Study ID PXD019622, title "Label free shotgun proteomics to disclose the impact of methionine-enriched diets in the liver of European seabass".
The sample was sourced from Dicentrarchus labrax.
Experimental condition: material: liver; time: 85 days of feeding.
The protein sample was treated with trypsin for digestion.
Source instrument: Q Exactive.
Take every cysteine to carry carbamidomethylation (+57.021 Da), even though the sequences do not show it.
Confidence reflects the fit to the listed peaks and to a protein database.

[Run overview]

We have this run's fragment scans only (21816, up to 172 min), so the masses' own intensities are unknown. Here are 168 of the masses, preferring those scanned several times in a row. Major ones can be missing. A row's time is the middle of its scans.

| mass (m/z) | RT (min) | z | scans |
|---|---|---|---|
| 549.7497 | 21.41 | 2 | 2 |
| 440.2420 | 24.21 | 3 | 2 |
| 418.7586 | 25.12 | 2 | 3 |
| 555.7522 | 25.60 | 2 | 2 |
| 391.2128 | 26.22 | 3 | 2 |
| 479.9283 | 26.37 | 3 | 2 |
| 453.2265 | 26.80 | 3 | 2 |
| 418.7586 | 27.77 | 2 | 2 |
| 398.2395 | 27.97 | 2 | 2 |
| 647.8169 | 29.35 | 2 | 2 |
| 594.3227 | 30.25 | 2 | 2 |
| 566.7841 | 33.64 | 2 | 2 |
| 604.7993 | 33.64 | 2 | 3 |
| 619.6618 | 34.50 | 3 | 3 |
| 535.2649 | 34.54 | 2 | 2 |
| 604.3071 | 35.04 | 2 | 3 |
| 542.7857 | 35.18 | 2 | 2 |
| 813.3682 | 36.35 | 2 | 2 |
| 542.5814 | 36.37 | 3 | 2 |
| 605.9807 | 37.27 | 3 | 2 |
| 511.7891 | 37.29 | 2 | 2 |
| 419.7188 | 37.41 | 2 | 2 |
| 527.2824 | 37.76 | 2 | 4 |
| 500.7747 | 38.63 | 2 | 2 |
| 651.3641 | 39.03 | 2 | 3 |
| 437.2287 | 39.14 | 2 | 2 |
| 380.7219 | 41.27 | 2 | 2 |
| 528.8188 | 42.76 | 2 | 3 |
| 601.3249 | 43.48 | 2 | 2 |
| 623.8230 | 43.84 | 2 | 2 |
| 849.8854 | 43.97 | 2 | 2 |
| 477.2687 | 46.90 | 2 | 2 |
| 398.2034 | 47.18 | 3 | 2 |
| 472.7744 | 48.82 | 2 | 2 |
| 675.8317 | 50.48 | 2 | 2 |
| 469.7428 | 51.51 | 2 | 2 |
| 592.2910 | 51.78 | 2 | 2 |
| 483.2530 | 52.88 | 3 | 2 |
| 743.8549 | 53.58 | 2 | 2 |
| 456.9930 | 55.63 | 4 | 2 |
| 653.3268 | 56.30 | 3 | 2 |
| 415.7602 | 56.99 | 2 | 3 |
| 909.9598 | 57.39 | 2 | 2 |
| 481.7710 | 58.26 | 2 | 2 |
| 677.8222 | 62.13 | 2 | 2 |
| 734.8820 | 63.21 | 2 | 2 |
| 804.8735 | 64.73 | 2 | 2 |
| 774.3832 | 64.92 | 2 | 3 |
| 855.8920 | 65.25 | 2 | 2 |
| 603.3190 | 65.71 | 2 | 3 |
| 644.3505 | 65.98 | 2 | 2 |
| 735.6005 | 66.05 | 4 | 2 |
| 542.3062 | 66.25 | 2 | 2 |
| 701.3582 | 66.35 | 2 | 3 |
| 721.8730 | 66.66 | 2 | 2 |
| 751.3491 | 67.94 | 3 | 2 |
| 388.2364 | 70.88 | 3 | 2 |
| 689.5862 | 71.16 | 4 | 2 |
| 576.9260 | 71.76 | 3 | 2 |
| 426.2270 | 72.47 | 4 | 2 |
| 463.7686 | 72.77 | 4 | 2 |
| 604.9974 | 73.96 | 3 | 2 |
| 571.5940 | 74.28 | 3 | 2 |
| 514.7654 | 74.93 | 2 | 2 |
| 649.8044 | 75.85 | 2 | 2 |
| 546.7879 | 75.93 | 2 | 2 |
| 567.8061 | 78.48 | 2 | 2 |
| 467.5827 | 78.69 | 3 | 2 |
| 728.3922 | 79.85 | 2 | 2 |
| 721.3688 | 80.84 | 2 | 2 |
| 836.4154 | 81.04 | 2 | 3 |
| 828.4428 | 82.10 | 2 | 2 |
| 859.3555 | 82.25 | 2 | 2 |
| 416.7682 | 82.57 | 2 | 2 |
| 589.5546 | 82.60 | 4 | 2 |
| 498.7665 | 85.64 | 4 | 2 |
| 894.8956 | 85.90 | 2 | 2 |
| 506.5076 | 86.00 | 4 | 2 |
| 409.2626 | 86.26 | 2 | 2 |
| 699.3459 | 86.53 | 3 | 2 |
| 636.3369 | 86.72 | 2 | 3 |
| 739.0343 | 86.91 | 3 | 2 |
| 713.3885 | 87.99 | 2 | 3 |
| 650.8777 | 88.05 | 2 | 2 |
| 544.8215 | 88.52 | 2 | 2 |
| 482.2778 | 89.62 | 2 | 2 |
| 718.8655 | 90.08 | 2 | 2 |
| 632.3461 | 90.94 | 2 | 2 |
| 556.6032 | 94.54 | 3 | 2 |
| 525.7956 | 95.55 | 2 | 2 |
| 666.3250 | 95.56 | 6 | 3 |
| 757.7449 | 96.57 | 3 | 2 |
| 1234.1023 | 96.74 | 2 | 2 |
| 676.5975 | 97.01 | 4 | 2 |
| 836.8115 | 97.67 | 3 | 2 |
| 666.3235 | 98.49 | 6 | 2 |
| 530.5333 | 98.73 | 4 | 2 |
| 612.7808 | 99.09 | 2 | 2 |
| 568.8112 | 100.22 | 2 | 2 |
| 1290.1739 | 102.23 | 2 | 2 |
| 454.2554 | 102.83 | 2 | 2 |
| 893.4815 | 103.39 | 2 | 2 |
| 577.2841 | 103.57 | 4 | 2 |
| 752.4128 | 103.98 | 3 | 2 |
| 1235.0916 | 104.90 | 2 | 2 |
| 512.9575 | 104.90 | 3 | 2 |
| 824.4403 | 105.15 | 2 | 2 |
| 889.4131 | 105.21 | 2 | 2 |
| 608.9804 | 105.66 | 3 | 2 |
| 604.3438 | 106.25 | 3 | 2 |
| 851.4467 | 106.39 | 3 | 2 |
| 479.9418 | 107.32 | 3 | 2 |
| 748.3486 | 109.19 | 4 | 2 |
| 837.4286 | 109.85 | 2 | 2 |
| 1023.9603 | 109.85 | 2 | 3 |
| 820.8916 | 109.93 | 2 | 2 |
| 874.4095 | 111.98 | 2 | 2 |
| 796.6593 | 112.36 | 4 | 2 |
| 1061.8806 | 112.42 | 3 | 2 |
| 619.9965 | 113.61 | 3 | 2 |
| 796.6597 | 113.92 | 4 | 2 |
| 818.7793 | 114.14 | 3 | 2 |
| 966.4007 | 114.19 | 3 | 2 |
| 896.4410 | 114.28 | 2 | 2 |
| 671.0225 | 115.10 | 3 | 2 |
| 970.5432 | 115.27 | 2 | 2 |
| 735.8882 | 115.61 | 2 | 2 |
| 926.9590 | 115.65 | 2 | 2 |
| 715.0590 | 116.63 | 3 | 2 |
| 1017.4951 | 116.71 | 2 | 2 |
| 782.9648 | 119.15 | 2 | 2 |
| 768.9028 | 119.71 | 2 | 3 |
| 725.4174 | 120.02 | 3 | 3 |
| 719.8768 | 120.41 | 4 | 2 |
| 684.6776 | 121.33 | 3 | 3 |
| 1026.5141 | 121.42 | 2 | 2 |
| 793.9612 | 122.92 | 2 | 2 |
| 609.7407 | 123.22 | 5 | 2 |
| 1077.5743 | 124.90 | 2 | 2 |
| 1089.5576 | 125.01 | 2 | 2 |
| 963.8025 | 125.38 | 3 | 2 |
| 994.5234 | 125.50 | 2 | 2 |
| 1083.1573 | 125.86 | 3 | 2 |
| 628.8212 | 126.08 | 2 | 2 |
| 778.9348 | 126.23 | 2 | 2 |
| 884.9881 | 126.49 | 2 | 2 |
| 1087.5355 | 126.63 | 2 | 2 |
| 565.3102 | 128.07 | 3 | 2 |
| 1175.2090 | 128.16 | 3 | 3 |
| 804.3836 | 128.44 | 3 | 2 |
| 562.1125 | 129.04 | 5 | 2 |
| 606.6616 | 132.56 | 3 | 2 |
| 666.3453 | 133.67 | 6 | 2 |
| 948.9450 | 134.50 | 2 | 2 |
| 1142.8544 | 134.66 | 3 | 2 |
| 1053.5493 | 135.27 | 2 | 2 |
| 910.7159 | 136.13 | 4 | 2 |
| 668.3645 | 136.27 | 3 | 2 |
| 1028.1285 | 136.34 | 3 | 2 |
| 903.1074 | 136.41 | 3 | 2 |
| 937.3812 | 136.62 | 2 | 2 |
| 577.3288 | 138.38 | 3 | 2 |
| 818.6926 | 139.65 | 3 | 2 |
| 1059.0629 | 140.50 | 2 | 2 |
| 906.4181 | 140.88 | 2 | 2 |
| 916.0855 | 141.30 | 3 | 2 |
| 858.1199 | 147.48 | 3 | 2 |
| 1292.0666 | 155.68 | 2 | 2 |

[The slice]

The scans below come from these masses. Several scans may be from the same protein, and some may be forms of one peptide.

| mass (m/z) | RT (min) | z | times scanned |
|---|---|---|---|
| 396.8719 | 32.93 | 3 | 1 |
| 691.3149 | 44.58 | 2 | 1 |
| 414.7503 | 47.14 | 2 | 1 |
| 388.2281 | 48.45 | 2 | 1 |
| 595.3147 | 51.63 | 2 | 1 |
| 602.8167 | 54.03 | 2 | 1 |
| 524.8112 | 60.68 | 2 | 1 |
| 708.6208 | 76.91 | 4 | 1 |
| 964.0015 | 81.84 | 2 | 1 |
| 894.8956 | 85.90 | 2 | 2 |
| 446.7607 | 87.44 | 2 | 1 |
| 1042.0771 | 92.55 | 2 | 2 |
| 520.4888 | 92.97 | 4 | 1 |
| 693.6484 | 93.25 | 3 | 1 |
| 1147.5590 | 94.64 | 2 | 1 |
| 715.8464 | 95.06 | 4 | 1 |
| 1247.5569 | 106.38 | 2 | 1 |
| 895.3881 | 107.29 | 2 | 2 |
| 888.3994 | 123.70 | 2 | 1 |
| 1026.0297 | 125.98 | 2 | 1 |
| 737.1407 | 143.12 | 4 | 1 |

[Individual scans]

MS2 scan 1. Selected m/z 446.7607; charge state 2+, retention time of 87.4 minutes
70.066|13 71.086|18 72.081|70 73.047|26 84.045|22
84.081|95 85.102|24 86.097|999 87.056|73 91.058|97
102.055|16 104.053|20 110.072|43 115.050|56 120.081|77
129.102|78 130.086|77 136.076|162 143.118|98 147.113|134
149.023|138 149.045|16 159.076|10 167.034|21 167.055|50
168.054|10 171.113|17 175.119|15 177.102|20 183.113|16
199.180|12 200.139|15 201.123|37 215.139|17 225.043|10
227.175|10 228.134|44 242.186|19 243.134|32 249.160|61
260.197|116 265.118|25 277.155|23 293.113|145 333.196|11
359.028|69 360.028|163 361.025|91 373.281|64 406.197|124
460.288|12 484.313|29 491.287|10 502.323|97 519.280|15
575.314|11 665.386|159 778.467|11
Top hit: GGLYELLK
Confidence in the match: 0.99
Next best: n/a
Explained peaks:
  84.05 Imm-E-H2O
  84.08 Imm-K-NH3
  86.10 Imm-L/I
  87.06 a2
  102.06 Imm-E
  115.05 b2
  129.10 y1-H2O
  130.09 y1-NH3
  136.08 Imm-Y
  143.12 internal-GL-CO
  147.11 y1
  171.11 internal-GL
  199.18 internal-LL-CO
  200.14 a3
  215.14 internal-EL-CO
  227.18 internal-LL
  228.13 b3
  242.19 y2-H2O
  243.13 internal-EL
  249.16 internal-LY-CO
  260.20 y2
  265.12 internal-YE-CO
  277.16 internal-LY
  293.11 internal-YE
  333.20 y5++
  373.28 y3
  406.20 internal-LYE
  484.31 y4-H2O
  502.32 y4
  519.28 internal-LYEL
  665.39 y5
  778.47 y6

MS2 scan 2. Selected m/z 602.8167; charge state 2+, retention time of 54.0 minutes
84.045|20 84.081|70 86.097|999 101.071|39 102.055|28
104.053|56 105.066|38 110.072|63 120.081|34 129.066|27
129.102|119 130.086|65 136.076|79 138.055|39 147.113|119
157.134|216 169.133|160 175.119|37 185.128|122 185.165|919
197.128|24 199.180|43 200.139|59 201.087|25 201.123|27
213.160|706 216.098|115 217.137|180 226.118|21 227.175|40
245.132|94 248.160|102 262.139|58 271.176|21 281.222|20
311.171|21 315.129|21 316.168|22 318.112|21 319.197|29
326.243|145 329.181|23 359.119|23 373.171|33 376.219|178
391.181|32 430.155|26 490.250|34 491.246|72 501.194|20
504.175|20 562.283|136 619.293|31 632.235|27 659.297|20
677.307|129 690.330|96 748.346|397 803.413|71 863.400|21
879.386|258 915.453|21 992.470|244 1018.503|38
Top hit: VILMADADGATK
Confidence in the match: 0.99
Next best: n/a
Explained peaks:
  84.08 Imm-K-NH3
  86.10 Imm-L/I
  101.07 internal-GA-CO
  104.05 Imm-M
  129.07 internal-GA
  129.10 y1-H2O
  130.09 y1-NH3
  147.11 y1
  185.17 a2
  199.18 internal-IL-CO
  213.16 b2
  217.14 internal-LM-CO
  227.18 internal-IL
  245.13 internal-LM
  248.16 y2
  315.13 internal-ADGA
  316.17 internal-LMA
  318.11 internal-MAD
  319.20 y3
  326.24 b3
  359.12 internal-DADG
  376.22 y4
  491.25 y5
  562.28 y6
  659.30 y7-H2O
  677.31 y7
  748.35 y8
  879.39 y9
  992.47 y10

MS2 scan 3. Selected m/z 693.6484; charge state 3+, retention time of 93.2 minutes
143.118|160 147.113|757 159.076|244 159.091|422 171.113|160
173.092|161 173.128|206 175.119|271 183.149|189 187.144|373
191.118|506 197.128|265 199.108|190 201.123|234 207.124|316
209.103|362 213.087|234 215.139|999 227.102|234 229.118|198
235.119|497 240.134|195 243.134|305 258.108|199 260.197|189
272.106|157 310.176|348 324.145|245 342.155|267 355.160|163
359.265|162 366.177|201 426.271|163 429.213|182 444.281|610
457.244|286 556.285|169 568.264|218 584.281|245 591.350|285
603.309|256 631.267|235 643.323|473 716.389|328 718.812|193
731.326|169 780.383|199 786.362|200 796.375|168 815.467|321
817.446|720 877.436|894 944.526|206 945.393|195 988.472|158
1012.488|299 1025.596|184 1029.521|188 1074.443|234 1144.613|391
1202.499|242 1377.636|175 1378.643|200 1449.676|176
Top hit: ASMGFHAGWEQPHWFYK
Confidence in the match: 0.99
Next best: n/a
Explained peaks:
  147.11 y1
  159.08 b2
  159.09 Imm-W
  272.11 b3-H2O
  310.18 y2
  342.16 internal-GFH
  355.16 internal-EQP
  457.24 y3
  568.26 internal-PHWF
  631.27 b6
  643.32 y4
  718.81 b13++
  731.33 internal-PHWFY
  780.38 y5
  877.44 y6
  945.39 b9
  988.47 y7-NH3
  1074.44 b10
  1202.50 b11
  1377.64 y10
  1378.64 y10 isotope

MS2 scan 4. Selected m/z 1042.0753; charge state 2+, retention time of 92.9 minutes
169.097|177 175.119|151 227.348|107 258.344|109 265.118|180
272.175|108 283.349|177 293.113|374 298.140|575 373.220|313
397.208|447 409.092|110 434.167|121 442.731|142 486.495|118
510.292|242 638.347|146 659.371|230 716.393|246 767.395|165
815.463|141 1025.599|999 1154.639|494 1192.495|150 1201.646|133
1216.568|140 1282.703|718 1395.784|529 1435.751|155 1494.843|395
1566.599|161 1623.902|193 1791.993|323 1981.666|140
Top hit: KYPAEVIQEPLVLTEPTR
Confidence in the match: 0.99
Next best: n/a
Explained peaks:
  169.10 internal-PA
  175.12 y1
  298.14 internal-PAE
  373.22 y3
  397.21 internal-PAEV
  510.29 internal-PAEVI
  638.35 internal-PAEVIQ
  716.39 y6
  815.46 y7
  1025.60 y9
  1154.64 y10
  1282.70 y11
  1395.78 y12
  1494.84 y13
  1623.90 y14
  1791.99 y16

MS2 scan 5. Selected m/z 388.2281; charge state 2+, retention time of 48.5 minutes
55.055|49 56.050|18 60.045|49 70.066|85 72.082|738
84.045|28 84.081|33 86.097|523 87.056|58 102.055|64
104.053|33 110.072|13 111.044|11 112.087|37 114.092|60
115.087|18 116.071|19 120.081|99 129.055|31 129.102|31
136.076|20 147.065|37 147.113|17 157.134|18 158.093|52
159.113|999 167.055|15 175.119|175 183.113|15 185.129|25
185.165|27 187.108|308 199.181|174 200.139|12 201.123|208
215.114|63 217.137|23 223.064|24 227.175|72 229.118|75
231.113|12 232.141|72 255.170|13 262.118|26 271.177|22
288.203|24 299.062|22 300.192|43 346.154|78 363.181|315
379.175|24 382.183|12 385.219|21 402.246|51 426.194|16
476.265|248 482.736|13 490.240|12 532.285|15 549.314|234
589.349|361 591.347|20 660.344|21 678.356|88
Top hit: SVLIMGR
Confidence in the match: 0.99
Next best: n/a
Explained peaks:
  60.05 a1
  72.08 Imm-V
  86.10 Imm-L/I
  104.05 Imm-M
  112.09 Imm-R-NH3
  158.09 y1-NH3
  159.11 a2
  175.12 y1
  187.11 b2
  199.18 internal-LI-CO
  215.11 y2-NH3
  227.18 internal-LI
  232.14 y2
  300.19 b3
  346.15 y3-NH3
  363.18 y3
  476.27 y4
  589.35 y5

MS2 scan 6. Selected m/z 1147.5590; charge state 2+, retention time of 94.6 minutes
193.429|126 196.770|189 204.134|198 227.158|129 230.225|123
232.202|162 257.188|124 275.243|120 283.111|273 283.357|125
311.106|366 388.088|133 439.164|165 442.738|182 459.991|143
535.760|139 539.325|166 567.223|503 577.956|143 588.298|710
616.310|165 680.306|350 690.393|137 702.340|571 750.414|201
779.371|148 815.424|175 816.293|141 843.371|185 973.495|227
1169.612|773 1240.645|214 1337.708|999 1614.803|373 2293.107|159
Top hit: M(+15.99)YGAQIYNPAPVSALNPTADGK
Confidence in the match: 0.99
Next best: n/a
Explained peaks:
  204.13 y2
  283.11 a2
  311.11 b2
  439.16 b4
  567.22 b5
  588.30 y6
  616.31 b6-CH4SO
  680.31 b6
  702.34 y7
  779.37 b7-CH4SO
  815.42 y8
  843.37 b7
  973.50 y10
  1169.61 y12
  1240.65 y13
  1337.71 y14
  1614.80 y16

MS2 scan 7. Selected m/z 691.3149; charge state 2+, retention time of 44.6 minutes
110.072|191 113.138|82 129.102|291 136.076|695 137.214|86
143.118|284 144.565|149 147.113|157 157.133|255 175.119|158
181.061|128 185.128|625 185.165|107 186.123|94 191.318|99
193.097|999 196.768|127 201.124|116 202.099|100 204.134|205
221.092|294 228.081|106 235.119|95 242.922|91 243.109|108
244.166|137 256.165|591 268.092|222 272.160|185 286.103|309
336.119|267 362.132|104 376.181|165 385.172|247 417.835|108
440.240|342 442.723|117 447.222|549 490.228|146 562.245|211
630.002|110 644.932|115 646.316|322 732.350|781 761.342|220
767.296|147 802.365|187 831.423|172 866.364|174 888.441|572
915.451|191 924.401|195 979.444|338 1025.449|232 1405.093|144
Top hit: GYDSAGVGIDAGN(+0.98)GK
Confidence in the match: 0.98
Next best: n/a
Explained peaks:
  129.10 y1-H2O
  136.08 Imm-Y
  147.11 y1
  186.12 y2-H2O
  193.10 a2
  204.13 y2
  221.09 b2
  336.12 b3
  376.18 y4
  447.22 y5
  562.25 y6
  732.35 y8
  802.37 b9-H2O
  831.42 y9
  888.44 y10

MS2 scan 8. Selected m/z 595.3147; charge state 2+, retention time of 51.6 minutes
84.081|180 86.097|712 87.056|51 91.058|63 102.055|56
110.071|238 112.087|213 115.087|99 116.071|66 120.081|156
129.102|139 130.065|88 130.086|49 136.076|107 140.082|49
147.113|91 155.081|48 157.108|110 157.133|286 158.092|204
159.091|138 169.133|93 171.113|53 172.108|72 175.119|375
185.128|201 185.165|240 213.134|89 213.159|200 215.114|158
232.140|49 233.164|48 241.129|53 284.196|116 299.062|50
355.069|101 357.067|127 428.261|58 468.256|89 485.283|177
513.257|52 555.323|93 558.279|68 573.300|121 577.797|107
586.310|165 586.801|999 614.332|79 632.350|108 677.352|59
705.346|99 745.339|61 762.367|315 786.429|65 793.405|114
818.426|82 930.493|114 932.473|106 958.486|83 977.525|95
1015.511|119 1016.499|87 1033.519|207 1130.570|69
Top hit: RTNWFGPVGR
Confidence in the match: 0.99
Next best: n/a
Explained peaks:
  87.06 Imm-N
  112.09 Imm-R-NH3
  120.08 Imm-F
  155.08 internal-GP
  157.11 y1-H2O
  158.09 y1-NH3
  159.09 Imm-W
  175.12 y1
  215.11 y2-NH3
  232.14 y2
  241.13 b2-NH3
  428.26 y4
  468.26 y5-NH3
  485.28 y5
  558.28 b4
  586.31 prec-H2O++
  586.80 prec-NH3++
  632.35 y6
  677.35 a5
  705.35 b5
  745.34 b6-NH3
  762.37 b6
  818.43 y7
  930.49 a8
  932.47 y8
  958.49 b8
  1015.51 b9
  1016.50 y9-NH3
  1033.52 y9

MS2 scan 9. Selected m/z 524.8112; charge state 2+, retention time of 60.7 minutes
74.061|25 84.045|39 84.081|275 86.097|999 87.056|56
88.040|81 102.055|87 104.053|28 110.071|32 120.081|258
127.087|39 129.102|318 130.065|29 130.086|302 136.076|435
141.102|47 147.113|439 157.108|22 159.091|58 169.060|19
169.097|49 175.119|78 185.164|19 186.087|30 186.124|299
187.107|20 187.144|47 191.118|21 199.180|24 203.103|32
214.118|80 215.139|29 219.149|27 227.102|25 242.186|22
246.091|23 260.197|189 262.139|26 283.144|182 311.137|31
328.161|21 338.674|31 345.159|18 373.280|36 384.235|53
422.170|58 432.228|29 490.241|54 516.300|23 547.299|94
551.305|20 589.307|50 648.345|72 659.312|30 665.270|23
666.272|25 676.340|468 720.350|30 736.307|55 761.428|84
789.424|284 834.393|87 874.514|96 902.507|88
Compared with scan 1, this peptide measures about 156.10 Da heavier. Recurring here: scan 1's y1, y2 and y3. Shifted by that mass: that scan's b3 to 384.24 (b4 here).
Top hit: RGGLYELLK
Confidence in the match: 0.95
Next best: n/a
Explained peaks:
  84.05 Imm-E-H2O
  84.08 Imm-K-NH3
  86.10 Imm-L/I
  102.06 Imm-E
  129.10 y1-H2O
  130.09 y1-NH3
  136.08 Imm-Y
  147.11 y1
  242.19 y2-H2O
  260.20 y2
  338.67 b6++
  373.28 y3
  384.24 b4
  516.30 prec-NH3++
  547.30 b5
  648.35 a6
  659.31 b6-NH3
  676.34 b6
  761.43 a7
  789.42 b7
  874.51 a8
  902.51 b8

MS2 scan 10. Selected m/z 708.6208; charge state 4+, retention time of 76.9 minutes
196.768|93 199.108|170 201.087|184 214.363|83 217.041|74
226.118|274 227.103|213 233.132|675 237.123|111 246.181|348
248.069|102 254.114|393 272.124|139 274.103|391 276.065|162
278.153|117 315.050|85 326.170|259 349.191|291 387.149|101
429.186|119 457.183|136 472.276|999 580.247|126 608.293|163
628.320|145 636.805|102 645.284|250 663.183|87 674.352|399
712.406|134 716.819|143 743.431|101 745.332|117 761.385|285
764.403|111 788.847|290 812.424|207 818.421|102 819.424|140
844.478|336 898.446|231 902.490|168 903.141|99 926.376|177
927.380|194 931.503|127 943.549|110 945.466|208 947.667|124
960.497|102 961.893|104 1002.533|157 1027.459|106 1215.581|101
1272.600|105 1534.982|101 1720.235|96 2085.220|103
Top hit: M(+15.99)IGFDHPTIPVHHQYVVTATVPEVK
Confidence in the match: 0.90
Next best: n/a
Explained peaks:
  233.13 a2
  246.18 y2
  326.17 internal-VPE
  429.19 internal-HQY
  457.18 internal-GFDH
  472.28 y4
  580.25 b5
  743.43 y7
  844.48 y8
  902.49 y16++
  943.55 y9

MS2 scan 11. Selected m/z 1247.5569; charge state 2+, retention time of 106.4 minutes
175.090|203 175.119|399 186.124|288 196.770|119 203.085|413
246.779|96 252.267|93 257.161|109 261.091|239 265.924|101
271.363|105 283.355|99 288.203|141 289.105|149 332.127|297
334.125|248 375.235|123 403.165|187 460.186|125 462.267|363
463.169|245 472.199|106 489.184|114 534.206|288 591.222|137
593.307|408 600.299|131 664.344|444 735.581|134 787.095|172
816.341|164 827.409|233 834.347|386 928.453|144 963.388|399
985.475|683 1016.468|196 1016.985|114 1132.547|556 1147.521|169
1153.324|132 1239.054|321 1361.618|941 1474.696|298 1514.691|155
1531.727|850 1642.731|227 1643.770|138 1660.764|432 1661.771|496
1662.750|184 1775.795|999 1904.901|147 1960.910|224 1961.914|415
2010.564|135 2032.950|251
Top hit: AMMEAGKDEGIDNFGTYAMSSLR
Confidence in the match: 0.99
Next best: n/a
Explained peaks:
  175.09 a2
  175.12 y1
  186.12 internal-GK
  203.09 b2
  257.16 internal-AGK
  261.09 internal-ME
  288.20 y2
  332.13 internal-MEA
  334.13 b3
  375.24 y3
  462.27 y4
  463.17 b4
  534.21 b5
  591.22 b6
  593.31 y5
  664.34 y6
  816.34 b8-H2O
  827.41 y7
  834.35 b8
  928.45 y8
  963.39 b9
  985.48 y9
  1016.47 y19++
  1132.55 y10
  1239.05 prec-NH3++
  1361.62 y12
  1474.70 y13
  1514.69 y14-NH3
  1531.73 y14
  1660.76 y15
  1661.77 y15 isotope
  1775.80 y16
  1960.91 y18
  1961.91 y18 isotope

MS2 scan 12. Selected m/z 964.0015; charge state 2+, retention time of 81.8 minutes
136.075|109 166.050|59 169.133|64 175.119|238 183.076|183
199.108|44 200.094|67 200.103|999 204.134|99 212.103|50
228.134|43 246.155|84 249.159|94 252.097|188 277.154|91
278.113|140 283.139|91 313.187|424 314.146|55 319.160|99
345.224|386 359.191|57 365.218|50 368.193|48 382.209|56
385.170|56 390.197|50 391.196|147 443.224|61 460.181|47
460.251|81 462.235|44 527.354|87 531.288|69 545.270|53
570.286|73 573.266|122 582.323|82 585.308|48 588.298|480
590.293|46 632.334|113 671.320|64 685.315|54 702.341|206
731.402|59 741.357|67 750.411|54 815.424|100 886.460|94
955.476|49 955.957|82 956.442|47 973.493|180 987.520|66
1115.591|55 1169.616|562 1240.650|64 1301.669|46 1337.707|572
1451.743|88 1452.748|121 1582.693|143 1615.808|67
Compared with scan 6, this peptide measures about 367.11 Da lighter. Shared peaks include that scan's y2, y6, y7, y8, y10, y12, y13 and y14. Shifted by that mass: scan 6's b5 to 200.10 (b2 here), b6 to 313.19 (b3 here).
Top hit: AQIYNPAPVSALNPTADGK
Confidence in the match: 0.99
Next best: n/a
Explained peaks:
  136.08 Imm-Y
  183.08 b2-NH3
  199.11 internal-PT
  200.10 b2
  204.13 y2
  212.10 internal-NP
  228.13 internal-LN
  249.16 internal-IY-CO
  277.15 internal-IY
  278.11 internal-YN
  283.14 internal-NPA
  313.19 b3
  319.16 y3
  365.22 internal-PAPV
  385.17 internal-PTAD
  390.20 y4
  391.20 internal-IYN
  570.29 y6-H2O
  573.27 b5-NH3
  582.32 internal-PVSALN
  585.31 y12++
  588.30 y6
  590.29 b5
  685.32 y7-NH3
  702.34 y7
  741.36 b7-NH3
  815.42 y8
  886.46 y9
  973.49 y10
  1169.62 y12
  1240.65 y13
  1337.71 y14
  1451.74 y15
  1452.75 y15 isotope

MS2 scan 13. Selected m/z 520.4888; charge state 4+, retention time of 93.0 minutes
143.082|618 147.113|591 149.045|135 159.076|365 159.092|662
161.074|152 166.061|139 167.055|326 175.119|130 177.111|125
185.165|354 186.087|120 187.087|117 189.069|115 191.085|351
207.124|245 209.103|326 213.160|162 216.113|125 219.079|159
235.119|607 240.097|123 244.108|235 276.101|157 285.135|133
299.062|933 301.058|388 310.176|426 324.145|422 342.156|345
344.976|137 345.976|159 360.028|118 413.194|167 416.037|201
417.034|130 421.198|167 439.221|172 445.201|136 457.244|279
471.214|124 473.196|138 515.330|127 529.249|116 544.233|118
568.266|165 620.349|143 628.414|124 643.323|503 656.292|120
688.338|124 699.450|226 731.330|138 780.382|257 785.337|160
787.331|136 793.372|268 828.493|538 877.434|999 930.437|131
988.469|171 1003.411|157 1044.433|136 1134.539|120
The same neutral mass as scan 3, at another charge and at about the same time. Shared peaks include that scan's b2, y1, y2, y3, y4, y5 and y6.
Top hit: ASMGFHAGWEQPHWFYK
Confidence in the match: 0.99
Next best: n/a
Explained peaks:
  147.11 y1
  159.08 b2
  159.09 Imm-W
  276.10 internal-SMG
  310.18 y2
  342.16 internal-GFH
  413.19 internal-GFHA
  421.20 internal-PHW
  439.22 y6++
  457.24 y3
  471.21 internal-HWF
  473.20 internal-MGFH
  529.25 y12+++
  568.27 internal-PHWF
  643.32 y4
  731.33 internal-PHWFY
  780.38 y5
  793.37 y12++
  877.43 y6
  988.47 y7-NH3
  1134.54 y8

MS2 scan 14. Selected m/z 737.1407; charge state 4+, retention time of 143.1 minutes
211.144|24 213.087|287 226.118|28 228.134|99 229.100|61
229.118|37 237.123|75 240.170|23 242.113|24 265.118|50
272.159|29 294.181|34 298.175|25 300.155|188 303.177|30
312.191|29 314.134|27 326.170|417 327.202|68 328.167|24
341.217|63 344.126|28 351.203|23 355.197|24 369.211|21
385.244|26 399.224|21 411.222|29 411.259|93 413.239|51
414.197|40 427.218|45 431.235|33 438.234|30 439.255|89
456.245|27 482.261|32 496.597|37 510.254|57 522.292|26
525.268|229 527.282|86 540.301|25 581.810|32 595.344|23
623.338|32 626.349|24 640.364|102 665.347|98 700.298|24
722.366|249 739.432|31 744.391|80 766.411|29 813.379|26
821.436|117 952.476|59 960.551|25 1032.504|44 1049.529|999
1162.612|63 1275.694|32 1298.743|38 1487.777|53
Top hit: ADIINIVSGPITYTPDLLPMVGPHQGAR
Confidence in the match: 0.90
Next best: n/a
Explained peaks:
  211.14 internal-PI
  213.09 internal-PD
  228.13 internal-IN
  229.10 internal-PM
  229.12 internal-DI
  237.12 internal-TY-CO
  242.11 internal-SGP
  265.12 internal-TY
  272.16 a3
  294.18 internal-PIT-H2O
  300.16 b3
  303.18 y3
  312.19 internal-PIT
  314.13 internal-TPD
  326.17 internal-PDL
  327.20 internal-NIV
  328.17 internal-PMV
  341.22 internal-IIN
  355.20 internal-SGPI
  369.21 internal-GPIT
  385.24 a4
  411.22 y8++
  413.24 b4
  427.22 internal-TPDL
  431.24 y4
  439.26 internal-PDLL
  456.25 internal-DIIN
  496.60 y14+++
  510.25 b5-NH3
  525.27 y10++
  527.28 b5
  581.81 y11++
  623.34 b6-NH3
  640.36 b6
  665.35 y6
  722.37 y7
  739.43 b7
  744.39 y14++
  821.44 y8
  952.48 y9
  1032.50 y10-NH3
  1049.53 y10
  1162.61 y11
  1275.69 y12
  1487.78 y14

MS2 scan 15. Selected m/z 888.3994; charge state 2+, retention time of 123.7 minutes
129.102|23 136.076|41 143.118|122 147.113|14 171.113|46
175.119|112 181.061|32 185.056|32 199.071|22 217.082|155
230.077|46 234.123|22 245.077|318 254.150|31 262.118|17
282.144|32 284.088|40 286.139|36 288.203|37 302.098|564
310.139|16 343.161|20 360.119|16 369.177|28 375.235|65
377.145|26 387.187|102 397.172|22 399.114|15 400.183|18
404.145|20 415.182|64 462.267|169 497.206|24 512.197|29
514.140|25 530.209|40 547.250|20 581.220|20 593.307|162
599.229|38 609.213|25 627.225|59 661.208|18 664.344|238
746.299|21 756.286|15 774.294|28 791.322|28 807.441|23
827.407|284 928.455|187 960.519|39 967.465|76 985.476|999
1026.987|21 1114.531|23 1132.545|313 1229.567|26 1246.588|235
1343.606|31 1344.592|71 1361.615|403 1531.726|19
Compared with scan 11, the neutral mass is about 718.31 Da lighter. The peaks in common include that scan's y5, y6, y7, y8, y9, y10, y12 and y14. Moved by the same mass: scan 11's b9 to 245.08 (b2 here).
Top hit: DEGIDNFGTYAMSSLR
Confidence in the match: 0.99
Next best: n/a
Explained peaks:
  136.08 Imm-Y
  143.12 internal-GI-CO
  171.11 internal-GI
  175.12 y1
  217.08 a2
  230.08 internal-DN
  234.12 internal-NF-CO
  245.08 b2
  262.12 internal-NF
  284.09 b3-H2O
  286.14 internal-GID
  288.20 y2
  302.10 b3
  343.16 internal-IDN
  375.24 y3
  377.15 internal-DNF
  387.19 a4
  397.17 b4-H2O
  400.18 internal-GIDN
  415.18 b4
  462.27 y4
  512.20 b5-H2O
  530.21 b5
  593.31 y5
  627.23 b6-NH3
  664.34 y6
  774.29 b7-NH3
  791.32 b7
  827.41 y7
  928.46 y8
  967.47 y9-H2O
  985.48 y9
  1114.53 y10-H2O
  1132.55 y10
  1229.57 y11-NH3
  1246.59 y11
  1343.61 y12-H2O
  1344.59 y12-NH3
  1361.62 y12
  1531.73 y14

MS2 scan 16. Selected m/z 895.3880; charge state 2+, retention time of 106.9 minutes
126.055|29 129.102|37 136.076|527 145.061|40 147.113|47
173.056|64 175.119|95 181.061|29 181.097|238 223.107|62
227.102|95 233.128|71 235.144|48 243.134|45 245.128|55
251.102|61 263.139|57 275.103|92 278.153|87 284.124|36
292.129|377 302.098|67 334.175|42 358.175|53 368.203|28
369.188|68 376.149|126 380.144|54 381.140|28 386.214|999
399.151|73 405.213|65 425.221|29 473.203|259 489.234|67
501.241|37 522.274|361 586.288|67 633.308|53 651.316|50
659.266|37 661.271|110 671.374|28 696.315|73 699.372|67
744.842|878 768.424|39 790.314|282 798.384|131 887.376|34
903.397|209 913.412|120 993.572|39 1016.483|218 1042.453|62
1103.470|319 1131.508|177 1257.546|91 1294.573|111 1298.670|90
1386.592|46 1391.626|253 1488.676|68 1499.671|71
Top hit: N(+0.98)GEPPYDLIECDPNR
Confidence in the match: 0.98
Next best: n/a
Explained peaks:
  136.08 Imm-Y
  145.06 a2
  173.06 b2
  175.12 y1
  227.10 internal-EP
  243.13 internal-IE
  284.12 internal-GEP
  302.10 b3
  358.18 internal-PPY
  368.20 y3-H2O
  369.19 y3-NH3
  376.15 internal-PYD
  381.14 b4-H2O
  386.21 y3
  399.15 b4
  473.20 internal-PPYD
  489.23 internal-PYDL
  501.24 y4
  586.29 internal-PPYDL
  659.27 b6
  661.27 y5
  696.32 y11++
  699.37 internal-PPYDLI
  744.84 y12++
  790.31 y6
  887.38 b8
  903.40 y7
  1016.48 y8
  1131.51 y9
  1294.57 y10
  1391.63 y11
  1488.68 y12

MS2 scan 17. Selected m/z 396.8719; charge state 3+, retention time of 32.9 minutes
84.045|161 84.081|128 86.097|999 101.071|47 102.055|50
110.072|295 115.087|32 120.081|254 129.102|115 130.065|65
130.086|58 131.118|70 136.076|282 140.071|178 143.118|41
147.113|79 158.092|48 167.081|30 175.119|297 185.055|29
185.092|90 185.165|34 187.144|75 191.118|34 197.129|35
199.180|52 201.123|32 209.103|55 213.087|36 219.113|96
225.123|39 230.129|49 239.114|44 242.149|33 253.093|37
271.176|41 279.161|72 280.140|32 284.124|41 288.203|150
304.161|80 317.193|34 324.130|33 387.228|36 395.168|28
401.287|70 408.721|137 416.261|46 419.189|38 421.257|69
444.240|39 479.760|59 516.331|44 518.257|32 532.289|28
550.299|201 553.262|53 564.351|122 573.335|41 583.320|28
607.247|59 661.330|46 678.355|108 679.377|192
Top hit: ETAAHDYILR
Confidence in the match: 0.99
Next best: n/a
Explained peaks:
  84.05 Imm-E-H2O
  86.10 Imm-L/I
  102.06 a1
  110.07 Imm-H
  136.08 Imm-Y
  158.09 y1-NH3
  175.12 y1
  209.10 internal-AH
  213.09 b2-H2O
  253.09 internal-HD
  271.18 y2-NH3
  280.14 internal-AAH
  284.12 b3-H2O
  288.20 y2
  324.13 internal-AHD
  395.17 internal-AAHD
  401.29 y3
  408.72 y6++
  444.24 y7++
  479.76 y8++
  564.35 y4
  607.25 b6-H2O
  679.38 y5

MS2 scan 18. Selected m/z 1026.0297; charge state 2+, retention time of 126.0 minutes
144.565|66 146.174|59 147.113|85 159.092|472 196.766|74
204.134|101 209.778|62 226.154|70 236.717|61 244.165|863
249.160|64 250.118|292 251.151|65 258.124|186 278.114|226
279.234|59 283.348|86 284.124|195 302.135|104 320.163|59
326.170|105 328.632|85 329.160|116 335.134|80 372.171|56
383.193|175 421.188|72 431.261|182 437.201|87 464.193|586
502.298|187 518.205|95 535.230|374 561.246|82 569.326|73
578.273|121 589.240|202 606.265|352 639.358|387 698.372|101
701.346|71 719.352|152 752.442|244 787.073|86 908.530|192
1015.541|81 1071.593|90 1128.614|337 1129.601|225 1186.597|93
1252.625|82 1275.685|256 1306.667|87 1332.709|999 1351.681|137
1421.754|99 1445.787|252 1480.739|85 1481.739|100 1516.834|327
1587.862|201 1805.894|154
Top hit: NYWAAIGFGYGVIHAGGIGK
Confidence in the match: 0.99
Next best: n/a
Explained peaks:
  147.11 y1
  159.09 Imm-W
  204.13 y2
  250.12 a2
  251.15 internal-IH
  258.12 internal-WA
  278.11 b2
  320.16 internal-YGV
  329.16 internal-WAA
  421.19 internal-YWA
  431.26 y5
  464.19 b3
  502.30 y6
  518.21 b4-NH3
  535.23 b4
  578.27 a5
  589.24 b5-NH3
  606.27 b5
  639.36 y7
  701.35 b6-H2O
  719.35 b6
  752.44 y8
  908.53 y10
  1071.59 y11
  1128.61 y12
  1275.69 y13
  1332.71 y14
  1445.79 y15
  1516.83 y16
  1587.86 y17

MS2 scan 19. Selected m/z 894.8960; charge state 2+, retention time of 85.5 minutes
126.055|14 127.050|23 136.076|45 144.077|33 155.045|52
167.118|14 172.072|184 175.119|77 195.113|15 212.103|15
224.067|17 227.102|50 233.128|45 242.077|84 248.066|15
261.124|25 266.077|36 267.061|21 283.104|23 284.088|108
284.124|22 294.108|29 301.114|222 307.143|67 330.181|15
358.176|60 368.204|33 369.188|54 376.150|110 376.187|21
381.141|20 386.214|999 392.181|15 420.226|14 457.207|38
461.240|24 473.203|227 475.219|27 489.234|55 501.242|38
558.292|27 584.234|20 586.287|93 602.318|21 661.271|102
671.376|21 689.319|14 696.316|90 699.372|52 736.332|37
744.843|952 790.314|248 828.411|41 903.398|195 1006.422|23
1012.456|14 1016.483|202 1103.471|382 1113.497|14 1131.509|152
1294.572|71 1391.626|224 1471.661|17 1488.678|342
Relative to scan 16, this peptide measures about 0.98 Da lighter. The peaks in common include that scan's y7, y8, y9, y10, y11, y11++, y12 and y12++. Moved by the same mass: scan 16's b2 to 172.07, b3 to 301.11.
Top hit: NGEPPYDLIECDPNR
Confidence in the match: 0.99
Next best: n/a
Explained peaks:
  136.08 Imm-Y
  144.08 a2
  155.05 b2-NH3
  167.12 internal-PP-CO
  172.07 b2
  175.12 y1
  195.11 internal-PP
  212.10 internal-PN
  227.10 internal-EP
  233.13 internal-PY-CO
  261.12 internal-PY
  283.10 b3-H2O
  284.09 b3-NH3
  284.12 internal-GEP
  301.11 b3
  358.18 internal-PPY
  368.20 y3-H2O
  369.19 y3-NH3
  376.15 internal-PYD
  381.14 b4-NH3
  386.21 y3
  392.18 internal-YDL
  473.20 internal-PPYD
  489.23 internal-PYDL
  501.24 y4
  586.29 internal-PPYDL
  602.32 internal-PYDLI
  661.27 y5
  696.32 y11++
  699.37 internal-PPYDLI
  736.33 y12-NH3++
  744.84 y12++
  790.31 y6
  903.40 y7
  1016.48 y8
  1113.50 y9-H2O
  1131.51 y9
  1294.57 y10
  1391.63 y11
  1471.66 y12-NH3
  1488.68 y12

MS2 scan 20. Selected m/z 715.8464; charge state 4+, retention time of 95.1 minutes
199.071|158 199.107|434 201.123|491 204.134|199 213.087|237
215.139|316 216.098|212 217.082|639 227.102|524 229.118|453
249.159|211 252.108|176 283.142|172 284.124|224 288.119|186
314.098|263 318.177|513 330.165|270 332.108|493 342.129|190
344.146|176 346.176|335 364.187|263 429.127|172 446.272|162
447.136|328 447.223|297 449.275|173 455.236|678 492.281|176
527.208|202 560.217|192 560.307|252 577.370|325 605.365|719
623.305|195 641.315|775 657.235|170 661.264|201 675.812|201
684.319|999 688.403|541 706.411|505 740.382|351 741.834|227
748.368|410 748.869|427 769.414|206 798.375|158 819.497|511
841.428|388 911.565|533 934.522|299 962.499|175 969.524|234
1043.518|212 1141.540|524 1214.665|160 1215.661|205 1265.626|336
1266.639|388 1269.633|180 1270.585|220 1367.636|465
Top hit: KLSYITLDTDDIDPEGNETVWHNGK
Confidence in the match: 0.99
Next best: n/a
Explained peaks:
  199.07 internal-DT-H2O
  199.11 internal-PE-CO
  201.12 internal-LS
  204.13 y2
  213.09 internal-DP
  215.14 internal-IT
  217.08 internal-DT
  227.10 internal-PE
  229.12 internal-LD
  252.11 internal-HN
  284.12 internal-PEG
  314.10 internal-DTD-H2O
  318.18 y3
  330.17 internal-TLD
  332.11 internal-DTD
  342.13 internal-DPE
  344.15 internal-DDI
  346.18 internal-LSY-H2O
  364.19 internal-LSY
  447.14 internal-DTDD
  455.24 y4
  492.28 b4
  527.21 internal-PEGNE
  577.37 a5
  605.37 b5
  641.32 y5
  675.81 y12-NH3++
  684.32 y12++
  688.40 b6-H2O
  706.41 b6
  740.38 y6
  741.83 y13++
  798.38 y14++
  819.50 b7
  841.43 y7
  934.52 b8
  1141.54 y10
  1265.63 b11
  1266.64 b11 isotope
  1270.59 y11
  1367.64 y12

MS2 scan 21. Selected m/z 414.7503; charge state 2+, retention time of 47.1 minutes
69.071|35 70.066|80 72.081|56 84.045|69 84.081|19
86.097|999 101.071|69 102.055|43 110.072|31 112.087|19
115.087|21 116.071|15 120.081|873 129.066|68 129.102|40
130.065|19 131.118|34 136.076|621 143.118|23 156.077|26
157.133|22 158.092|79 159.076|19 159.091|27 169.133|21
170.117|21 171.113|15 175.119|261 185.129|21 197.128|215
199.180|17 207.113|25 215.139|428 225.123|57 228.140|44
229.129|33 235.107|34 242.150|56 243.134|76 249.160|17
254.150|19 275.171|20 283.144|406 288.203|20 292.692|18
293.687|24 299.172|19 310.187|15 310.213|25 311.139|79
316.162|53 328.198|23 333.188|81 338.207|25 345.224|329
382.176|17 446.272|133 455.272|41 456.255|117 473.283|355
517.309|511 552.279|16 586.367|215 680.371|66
Top hit: EIIQGLR
Confidence in the match: 0.98
Next best: n/a
Explained peaks:
  84.05 Imm-E-H2O
  86.10 Imm-L/I
  101.07 Imm-Q
  102.06 a1
  112.09 Imm-R-NH3
  143.12 internal-GL-CO
  158.09 y1-NH3
  171.11 internal-GL
  175.12 y1
  215.14 a2
  225.12 b2-H2O
  242.15 internal-IQ
  243.13 b2
  288.20 y2
  293.69 y5++
  299.17 internal-IQG
  328.20 y3-NH3
  338.21 b3-H2O
  345.22 y3
  455.27 y4-H2O
  456.26 y4-NH3
  473.28 y4
  586.37 y5

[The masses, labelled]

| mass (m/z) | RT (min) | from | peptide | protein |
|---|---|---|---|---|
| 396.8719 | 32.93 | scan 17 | ETAAHDYILR | ptpn11a |
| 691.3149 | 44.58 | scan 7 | GYDSAGVGIDAGN(+0.98)GK | glutamine--fructose-6-phosphate transaminase (isomerizing) (A0A8P4K3S6) |
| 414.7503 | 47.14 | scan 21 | EIIQGLR | glutamine--fructose-6-phosphate transaminase (isomerizing) (A0A8P4K3S6) |
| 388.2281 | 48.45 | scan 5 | SVLIMGR | glutamine--fructose-6-phosphate transaminase (isomerizing) (A0A8P4K3S6) |
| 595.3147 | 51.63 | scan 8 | RTNWFGPVGR | dmgdh |
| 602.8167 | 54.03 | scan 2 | VILMADADGATK | dolichyl-phosphate beta-glucosyltransferase (A0A8C4E2J0) |
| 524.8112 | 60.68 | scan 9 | RGGLYELLK | dmgdh |
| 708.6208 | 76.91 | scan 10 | M(+15.99)IGFDHPTIPVHHQYVVTATVPEVK | dmgdh |
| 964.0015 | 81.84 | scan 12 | AQIYNPAPVSALNPTADGK | dmgdh |
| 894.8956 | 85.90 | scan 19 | NGEPPYDLIECDPNR | dmgdh |
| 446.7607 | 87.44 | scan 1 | GGLYELLK | dmgdh |
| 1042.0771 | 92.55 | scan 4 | KYPAEVIQEPLVLTEPTR | dmgdh |
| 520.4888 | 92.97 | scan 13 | ASMGFHAGWEQPHWFYK | dmgdh |
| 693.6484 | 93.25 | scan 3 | ASMGFHAGWEQPHWFYK | dmgdh |
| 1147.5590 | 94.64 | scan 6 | M(+15.99)YGAQIYNPAPVSALNPTADGK | dmgdh |
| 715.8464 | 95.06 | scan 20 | KLSYITLDTDDIDPEGNETVWHNGK | dmgdh |
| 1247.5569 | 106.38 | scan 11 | AMMEAGKDEGIDNFGTYAMSSLR | dmgdh |
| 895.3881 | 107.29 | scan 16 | N(+0.98)GEPPYDLIECDPNR | dmgdh |
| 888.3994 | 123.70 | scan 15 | DEGIDNFGTYAMSSLR | dmgdh |
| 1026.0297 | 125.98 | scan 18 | NYWAAIGFGYGVIHAGGIGK | dmgdh |
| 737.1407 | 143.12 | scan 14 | ADIINIVSGPITYTPDLLPMVGPHQGAR | dmgdh |

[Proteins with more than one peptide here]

- Scans 1, 3, 4, 6, 8, 9, 10, 11, 12, 13, 14, 15, 16, 18, 19 and 20: 14 peptides of Dimethylglycine dehydrogenase, mitochondrial (dmgdh, A0A8C4DC00). These scans cover residues 213-234, 263-287, 367-414, 422-436, 476-484, 487-503, 516-525, 702-724, 776-800 and 842-859 of its 870 residues.
- Scans 5, 7 and 21: 3 peptides of glutamine--fructose-6-phosphate transaminase (isomerizing) (A0A8P4K3S6). These scans cover residues 34-48, 529-535 and 563-569 of its 705 residues.